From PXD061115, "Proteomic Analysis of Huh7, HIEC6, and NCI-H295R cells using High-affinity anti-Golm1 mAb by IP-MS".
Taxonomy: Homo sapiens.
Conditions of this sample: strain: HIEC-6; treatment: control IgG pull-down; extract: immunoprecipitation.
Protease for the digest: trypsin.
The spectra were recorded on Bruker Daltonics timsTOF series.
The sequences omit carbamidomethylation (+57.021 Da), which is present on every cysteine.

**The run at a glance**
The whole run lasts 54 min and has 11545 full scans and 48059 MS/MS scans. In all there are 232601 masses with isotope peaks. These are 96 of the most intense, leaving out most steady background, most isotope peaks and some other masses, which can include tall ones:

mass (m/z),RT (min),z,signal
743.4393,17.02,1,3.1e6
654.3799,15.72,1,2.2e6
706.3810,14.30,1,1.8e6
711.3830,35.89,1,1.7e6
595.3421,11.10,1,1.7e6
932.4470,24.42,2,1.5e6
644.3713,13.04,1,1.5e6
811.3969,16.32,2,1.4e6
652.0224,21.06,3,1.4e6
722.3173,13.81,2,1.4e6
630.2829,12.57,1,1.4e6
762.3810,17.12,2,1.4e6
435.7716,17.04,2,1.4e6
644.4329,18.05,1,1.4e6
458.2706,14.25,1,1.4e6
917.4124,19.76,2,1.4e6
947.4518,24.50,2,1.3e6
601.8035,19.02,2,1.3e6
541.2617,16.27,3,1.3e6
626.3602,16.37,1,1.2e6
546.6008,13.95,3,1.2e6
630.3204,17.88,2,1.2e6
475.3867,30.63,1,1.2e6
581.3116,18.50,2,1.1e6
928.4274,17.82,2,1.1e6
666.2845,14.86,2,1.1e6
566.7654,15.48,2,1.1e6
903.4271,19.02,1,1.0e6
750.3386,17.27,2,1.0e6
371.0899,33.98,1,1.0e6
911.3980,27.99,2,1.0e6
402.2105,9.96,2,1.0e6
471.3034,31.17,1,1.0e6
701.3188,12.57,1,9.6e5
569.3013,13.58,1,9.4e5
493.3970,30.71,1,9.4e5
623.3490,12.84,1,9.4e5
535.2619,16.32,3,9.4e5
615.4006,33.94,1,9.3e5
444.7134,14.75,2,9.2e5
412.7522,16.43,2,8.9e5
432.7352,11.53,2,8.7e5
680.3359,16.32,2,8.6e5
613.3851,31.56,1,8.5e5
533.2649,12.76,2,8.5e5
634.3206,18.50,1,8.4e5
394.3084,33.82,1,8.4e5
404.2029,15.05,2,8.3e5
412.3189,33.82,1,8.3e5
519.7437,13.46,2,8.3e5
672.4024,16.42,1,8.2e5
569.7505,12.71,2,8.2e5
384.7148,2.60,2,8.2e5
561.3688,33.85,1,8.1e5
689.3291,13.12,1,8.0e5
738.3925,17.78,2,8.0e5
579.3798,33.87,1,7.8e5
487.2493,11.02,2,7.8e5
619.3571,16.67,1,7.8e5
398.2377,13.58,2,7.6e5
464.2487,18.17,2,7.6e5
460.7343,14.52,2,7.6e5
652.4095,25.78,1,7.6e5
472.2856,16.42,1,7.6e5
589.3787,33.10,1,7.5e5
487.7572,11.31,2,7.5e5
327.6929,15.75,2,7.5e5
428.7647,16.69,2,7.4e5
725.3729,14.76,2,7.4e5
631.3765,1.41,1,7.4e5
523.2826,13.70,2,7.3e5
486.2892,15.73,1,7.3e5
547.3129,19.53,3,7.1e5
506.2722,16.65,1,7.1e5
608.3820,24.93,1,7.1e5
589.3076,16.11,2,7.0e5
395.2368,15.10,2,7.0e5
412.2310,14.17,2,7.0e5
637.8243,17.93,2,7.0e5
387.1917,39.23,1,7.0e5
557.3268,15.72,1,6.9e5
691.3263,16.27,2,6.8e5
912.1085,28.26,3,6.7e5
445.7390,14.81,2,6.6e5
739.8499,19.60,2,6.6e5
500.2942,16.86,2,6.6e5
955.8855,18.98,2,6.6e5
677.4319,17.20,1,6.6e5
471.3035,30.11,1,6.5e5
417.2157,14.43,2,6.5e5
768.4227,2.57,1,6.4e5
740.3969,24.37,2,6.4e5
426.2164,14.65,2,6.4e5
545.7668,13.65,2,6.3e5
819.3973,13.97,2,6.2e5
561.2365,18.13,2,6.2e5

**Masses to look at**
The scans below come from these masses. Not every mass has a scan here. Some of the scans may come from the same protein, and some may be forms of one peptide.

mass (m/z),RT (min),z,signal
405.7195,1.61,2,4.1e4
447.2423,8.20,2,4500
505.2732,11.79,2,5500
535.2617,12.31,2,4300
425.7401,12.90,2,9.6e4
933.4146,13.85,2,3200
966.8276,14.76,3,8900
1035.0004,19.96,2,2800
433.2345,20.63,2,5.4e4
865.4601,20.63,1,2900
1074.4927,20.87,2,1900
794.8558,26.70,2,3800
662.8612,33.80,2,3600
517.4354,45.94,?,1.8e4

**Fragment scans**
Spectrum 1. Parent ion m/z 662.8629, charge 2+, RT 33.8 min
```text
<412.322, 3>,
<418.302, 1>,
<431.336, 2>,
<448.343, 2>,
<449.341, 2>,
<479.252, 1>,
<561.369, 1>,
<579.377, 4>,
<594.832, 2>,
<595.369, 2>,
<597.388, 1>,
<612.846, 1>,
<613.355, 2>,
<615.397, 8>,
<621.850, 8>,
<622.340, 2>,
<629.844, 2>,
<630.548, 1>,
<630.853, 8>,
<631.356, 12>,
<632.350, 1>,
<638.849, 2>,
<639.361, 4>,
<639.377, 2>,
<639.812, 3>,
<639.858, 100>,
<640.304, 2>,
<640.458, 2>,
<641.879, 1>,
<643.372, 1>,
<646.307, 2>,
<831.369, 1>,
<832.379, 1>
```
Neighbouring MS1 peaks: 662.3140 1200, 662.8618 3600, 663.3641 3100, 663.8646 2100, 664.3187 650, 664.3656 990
Call: unidentified

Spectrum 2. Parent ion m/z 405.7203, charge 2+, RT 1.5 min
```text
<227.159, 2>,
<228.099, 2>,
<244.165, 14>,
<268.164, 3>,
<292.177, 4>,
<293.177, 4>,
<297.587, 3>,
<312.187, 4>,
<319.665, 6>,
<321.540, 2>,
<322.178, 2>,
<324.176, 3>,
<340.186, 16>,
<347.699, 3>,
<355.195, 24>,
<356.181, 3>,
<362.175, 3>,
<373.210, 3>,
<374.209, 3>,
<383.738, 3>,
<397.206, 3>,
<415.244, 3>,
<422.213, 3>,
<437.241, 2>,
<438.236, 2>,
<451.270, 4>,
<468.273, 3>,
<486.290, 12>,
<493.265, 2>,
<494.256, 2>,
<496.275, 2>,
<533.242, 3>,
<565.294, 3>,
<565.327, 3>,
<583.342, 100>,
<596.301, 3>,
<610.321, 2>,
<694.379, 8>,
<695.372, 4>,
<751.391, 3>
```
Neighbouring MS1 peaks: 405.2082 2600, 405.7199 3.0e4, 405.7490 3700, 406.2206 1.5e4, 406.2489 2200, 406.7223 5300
Call: [+42.0106]-GQPLEPK
Probability: 0.90
Interpreted peaks: 583.342 (y5), 355.195 (y3-18), 340.186 (internal-PLE), 244.165 (y2), 486.290 (y4), 694.379 (y6-17), 292.177 (y5^2), 565.327 (y5-18), 397.206 (prec-17^2), 356.181 (y3-17), 373.210 (y3), 468.273 (y4-18), 347.699 (y6-17^2), 228.099 (b2), 322.178 (internal-PLE-18), 437.241 (internal-PLEP), 438.236 (b4)

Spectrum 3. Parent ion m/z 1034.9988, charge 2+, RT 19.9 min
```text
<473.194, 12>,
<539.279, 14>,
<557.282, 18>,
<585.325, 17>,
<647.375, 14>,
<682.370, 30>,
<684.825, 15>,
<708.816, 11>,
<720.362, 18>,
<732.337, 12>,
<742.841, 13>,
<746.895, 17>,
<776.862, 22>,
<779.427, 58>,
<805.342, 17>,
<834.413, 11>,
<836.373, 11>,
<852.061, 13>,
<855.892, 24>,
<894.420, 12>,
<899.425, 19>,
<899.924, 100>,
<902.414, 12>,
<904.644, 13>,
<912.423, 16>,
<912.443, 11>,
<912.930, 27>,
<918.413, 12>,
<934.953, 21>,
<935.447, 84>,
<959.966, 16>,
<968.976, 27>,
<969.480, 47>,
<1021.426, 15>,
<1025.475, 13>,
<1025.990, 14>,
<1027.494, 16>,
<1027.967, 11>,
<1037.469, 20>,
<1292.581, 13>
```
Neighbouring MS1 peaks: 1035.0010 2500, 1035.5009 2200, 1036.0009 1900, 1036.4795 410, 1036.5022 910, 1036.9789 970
Call: TVAPSTCSKPTCPPPELLGG
Probability: 0.90
Interpreted peaks: 779.427 (y8), 969.480 (b18^2+i), 682.370 (y7), 968.976 (b18^2), 855.892 (b16^2), 934.953 (y18^2), 899.425 (y17^2), 557.282 (b6), 585.325 (y6), 959.966 (b18-18^2), 647.375 (internal-PPPELL), 539.279 (b6-18), 1025.990 (prec-18^2), 742.841 (b14^2), 912.443 (b17^2)

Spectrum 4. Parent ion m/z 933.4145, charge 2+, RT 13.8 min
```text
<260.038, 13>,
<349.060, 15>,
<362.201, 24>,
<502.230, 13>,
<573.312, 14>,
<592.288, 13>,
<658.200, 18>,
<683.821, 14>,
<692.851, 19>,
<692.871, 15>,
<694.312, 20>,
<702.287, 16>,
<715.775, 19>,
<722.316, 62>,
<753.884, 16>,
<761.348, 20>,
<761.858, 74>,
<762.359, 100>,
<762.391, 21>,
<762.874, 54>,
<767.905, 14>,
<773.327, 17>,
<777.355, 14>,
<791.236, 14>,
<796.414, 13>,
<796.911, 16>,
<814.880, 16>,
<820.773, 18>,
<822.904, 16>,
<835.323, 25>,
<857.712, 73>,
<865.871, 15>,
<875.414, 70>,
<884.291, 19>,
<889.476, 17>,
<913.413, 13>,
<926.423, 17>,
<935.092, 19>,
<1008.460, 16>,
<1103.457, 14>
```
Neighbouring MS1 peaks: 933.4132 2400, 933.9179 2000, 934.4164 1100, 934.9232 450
Call: RSPTDSDVSLDSEDSGAK
Probability: 0.60
Interpreted peaks: 362.201 (y4), 1008.460 (y10)

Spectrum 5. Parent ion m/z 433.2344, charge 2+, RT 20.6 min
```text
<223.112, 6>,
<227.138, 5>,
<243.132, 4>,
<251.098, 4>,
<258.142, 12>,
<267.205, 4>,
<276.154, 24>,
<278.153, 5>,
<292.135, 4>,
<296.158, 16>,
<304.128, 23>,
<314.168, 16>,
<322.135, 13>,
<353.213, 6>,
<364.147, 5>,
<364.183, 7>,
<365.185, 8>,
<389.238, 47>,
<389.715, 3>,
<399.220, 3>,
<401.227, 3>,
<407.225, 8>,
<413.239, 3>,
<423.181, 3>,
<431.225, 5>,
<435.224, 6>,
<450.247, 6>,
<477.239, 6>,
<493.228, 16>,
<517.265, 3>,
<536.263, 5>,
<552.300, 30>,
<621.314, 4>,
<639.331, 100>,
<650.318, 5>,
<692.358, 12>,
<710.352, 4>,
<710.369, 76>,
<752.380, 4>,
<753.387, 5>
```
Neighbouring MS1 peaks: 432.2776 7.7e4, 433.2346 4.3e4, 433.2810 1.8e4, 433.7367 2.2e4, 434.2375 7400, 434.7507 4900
Call: [+42.0106]-LASYLEK
Probability: 0.90
Interpreted peaks: 639.331 (y5), 710.369 (y6), 389.238 (y3), 552.300 (y4), 276.154 (y2), 304.128 (internal-ASY-18), 296.158 (b3-18), 493.228 (internal-SYLE), 314.168 (b3), 322.135 (internal-ASY), 258.142 (y2-18), 692.358 (y6-18), 364.183 (internal-SYL), 435.224 (internal-ASYL), 227.138 (b2), 243.132 (internal-LE)

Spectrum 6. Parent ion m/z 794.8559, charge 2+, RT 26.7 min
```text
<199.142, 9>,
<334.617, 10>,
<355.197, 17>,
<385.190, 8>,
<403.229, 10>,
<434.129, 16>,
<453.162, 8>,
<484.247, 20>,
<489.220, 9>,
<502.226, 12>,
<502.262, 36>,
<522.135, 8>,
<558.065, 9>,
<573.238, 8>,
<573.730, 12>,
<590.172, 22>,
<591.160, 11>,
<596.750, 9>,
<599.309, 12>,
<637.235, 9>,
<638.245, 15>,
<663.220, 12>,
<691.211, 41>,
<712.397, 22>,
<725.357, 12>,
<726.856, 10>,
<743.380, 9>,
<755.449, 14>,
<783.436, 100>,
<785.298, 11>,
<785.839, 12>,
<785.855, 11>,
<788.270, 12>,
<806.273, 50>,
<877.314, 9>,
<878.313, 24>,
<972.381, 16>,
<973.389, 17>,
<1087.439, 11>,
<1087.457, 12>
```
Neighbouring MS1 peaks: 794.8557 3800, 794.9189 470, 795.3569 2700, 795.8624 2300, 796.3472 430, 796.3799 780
Call: APSVFPLAPCCGDTP
Probability: 0.90
Interpreted peaks: 783.436 (b8), 806.273 (y7), 691.211 (y6-18), 502.262 (b5), 712.397 (b7), 484.247 (b5-18), 355.197 (b4), 973.389 (y9-18+i), 434.129 (internal-CGDT), 972.381 (y9-18), 599.309 (b6), 788.270 (y7-18), 1087.457 (y10), 785.855 (prec-18^2), 877.314 (y8)

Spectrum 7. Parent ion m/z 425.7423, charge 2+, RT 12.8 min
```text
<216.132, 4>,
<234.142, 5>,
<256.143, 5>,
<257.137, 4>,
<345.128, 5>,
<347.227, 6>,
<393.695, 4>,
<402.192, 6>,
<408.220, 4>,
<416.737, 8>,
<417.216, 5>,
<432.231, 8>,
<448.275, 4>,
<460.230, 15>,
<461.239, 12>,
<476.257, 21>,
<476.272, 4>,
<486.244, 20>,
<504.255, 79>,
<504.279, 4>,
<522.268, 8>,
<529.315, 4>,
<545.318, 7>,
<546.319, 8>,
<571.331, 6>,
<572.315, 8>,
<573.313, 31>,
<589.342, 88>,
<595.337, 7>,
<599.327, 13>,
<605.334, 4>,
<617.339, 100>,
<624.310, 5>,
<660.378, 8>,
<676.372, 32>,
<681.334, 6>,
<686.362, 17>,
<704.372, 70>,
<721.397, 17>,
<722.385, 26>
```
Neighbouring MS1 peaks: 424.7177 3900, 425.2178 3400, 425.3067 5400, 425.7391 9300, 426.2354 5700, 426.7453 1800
Call: [+42.0106]-GRFTISK
Probability: 0.85
Interpreted peaks: 617.339 (b5), 589.342 (a5), 504.255 (b4), 704.372 (b6), 676.372 (a6), 476.257 (a4), 486.244 (b4-18), 686.362 (b6-18), 599.327 (b5-18), 416.737 (prec-18^2), 595.337 (y5), 347.227 (y3), 256.143 (b2), 234.142 (y2), 448.275 (y4), 216.132 (y2-18)

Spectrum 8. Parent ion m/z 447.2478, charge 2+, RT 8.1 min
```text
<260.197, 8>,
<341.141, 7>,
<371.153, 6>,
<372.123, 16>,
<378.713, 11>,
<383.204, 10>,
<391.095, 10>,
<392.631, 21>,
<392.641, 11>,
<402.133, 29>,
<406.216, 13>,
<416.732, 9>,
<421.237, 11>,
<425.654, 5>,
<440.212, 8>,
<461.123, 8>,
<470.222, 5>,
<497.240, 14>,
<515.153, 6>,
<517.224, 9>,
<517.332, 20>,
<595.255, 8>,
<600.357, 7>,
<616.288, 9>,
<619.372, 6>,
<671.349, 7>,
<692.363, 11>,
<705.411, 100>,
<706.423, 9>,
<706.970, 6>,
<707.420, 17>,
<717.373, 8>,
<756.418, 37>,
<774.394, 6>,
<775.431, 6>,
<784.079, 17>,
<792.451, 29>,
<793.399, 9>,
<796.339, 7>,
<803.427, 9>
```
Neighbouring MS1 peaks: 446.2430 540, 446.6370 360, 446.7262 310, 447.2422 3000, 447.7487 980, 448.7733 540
Call: TSSSLATVK
Probability: 0.50
Interpreted peaks: 705.411 (y7), 792.451 (y8), 775.431 (y8-17)

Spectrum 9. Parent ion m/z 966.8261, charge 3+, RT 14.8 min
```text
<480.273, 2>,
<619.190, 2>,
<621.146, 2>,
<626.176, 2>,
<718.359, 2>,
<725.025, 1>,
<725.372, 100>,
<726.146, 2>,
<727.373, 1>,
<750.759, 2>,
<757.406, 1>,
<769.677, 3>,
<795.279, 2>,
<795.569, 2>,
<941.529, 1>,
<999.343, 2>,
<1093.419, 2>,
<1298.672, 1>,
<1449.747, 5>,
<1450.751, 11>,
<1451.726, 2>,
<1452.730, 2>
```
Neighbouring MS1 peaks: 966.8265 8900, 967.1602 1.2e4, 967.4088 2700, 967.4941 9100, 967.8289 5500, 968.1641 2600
Call: APLGPRESGGHHRPGSYLDM[+15.9949]KIHLEK
Probability: 0.60
Interpreted peaks: 725.372 (b14^2), 1449.747 (b14)

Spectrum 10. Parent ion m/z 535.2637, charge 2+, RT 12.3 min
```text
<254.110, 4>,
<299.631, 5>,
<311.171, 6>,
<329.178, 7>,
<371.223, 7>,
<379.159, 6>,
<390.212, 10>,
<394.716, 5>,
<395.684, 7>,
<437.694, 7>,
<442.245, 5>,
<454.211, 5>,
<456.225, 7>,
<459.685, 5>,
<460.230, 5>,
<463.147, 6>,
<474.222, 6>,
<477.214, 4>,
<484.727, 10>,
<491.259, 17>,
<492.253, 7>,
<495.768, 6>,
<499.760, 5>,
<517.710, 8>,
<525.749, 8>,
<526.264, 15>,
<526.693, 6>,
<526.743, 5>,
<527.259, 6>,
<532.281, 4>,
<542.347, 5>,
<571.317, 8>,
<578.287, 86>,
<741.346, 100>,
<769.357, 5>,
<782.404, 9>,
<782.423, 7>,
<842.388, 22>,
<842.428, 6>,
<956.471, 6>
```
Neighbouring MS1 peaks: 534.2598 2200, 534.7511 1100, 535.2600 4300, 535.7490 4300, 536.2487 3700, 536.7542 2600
Call: GGLTYSSTAGR
Probability: 0.85
Interpreted peaks: 741.346 (y7), 578.287 (y6), 842.388 (y8), 491.259 (y5), 526.264 (prec-18^2), 492.253 (b5), 329.178 (b4), 311.171 (b4-18), 474.222 (y5-17), 526.743 (prec-17^2)

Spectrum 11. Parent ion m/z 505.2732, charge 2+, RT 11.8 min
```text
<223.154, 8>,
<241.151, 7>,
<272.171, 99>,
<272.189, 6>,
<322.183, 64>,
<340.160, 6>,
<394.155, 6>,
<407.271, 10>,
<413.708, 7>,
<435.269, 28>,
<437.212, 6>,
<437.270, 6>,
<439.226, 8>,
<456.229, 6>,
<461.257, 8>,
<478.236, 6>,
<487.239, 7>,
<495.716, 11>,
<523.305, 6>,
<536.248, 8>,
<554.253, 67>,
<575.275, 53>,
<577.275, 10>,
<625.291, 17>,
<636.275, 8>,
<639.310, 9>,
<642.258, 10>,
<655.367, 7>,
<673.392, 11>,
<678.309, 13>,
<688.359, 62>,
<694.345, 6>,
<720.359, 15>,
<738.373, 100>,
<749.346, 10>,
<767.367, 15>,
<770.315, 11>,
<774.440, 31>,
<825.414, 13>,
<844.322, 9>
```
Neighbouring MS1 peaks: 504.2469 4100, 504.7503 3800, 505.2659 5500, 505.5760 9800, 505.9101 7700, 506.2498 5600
Call: LAHISTDPR
Probability: 0.99
Interpreted peaks: 738.373 (b7), 272.171 (y2), 322.183 (b3), 688.359 (y6), 575.275 (y5), 435.269 (b4), 720.359 (b7-18), 825.414 (y7), 407.271 (a4), 439.226 (internal-HIST)

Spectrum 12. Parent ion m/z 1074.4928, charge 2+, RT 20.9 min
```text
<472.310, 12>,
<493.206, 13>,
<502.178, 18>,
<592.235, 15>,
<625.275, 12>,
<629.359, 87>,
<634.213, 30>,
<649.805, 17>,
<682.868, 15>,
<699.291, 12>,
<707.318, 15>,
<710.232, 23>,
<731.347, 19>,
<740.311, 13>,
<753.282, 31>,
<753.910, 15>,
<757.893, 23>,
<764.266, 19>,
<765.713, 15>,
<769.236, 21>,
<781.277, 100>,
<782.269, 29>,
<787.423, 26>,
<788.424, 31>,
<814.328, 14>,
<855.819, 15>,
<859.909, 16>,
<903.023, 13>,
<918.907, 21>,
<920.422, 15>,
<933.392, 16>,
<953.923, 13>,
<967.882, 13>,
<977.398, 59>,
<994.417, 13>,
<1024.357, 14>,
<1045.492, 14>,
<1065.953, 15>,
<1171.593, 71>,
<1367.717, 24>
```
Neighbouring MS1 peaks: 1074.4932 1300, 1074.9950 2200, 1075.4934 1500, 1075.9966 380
Call: AAECSDFPVPSAEGTPIQGSK
Probability: 0.90
Interpreted peaks: 781.277 (b7), 629.359 (y6), 1171.593 (y12), 977.398 (b9), 753.282 (a7), 634.213 (b6), 787.423 (y8), 1367.717 (y14), 757.893 (y15^2)

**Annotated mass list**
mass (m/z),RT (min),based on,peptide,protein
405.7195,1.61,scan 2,[+42.0106]-GQPLEPK,-
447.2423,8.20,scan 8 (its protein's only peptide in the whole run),TSSSLATVK (only a guess),"UTP14A (or a close relative), if the peptide is right (rests on one peptide)"
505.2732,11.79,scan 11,LAHISTDPR,DHX30
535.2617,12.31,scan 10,GGLTYSSTAGR,-
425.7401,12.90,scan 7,[+42.0106]-GRFTISK,-
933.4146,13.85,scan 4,RSPTDSDVSLDSEDSGAK (uncertain),"SYNPO, if the peptide is right"
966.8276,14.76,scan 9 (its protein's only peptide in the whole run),APLGPRESGGHHRPGSYLDM[+15.9949]KIHLEK (uncertain),"CEP126, if the peptide is right (rests on one peptide)"
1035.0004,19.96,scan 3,TVAPSTCSKPTCPPPELLGG,-
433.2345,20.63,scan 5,[+42.0106]-LASYLEK,-
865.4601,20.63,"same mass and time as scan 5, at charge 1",[+42.0106]-LASYLEK,-
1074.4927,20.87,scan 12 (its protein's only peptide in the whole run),AAECSDFPVPSAEGTPIQGSK,DST (rests on one peptide)
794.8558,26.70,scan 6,APSVFPLAPCCGDTP,-
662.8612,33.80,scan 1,no label,-
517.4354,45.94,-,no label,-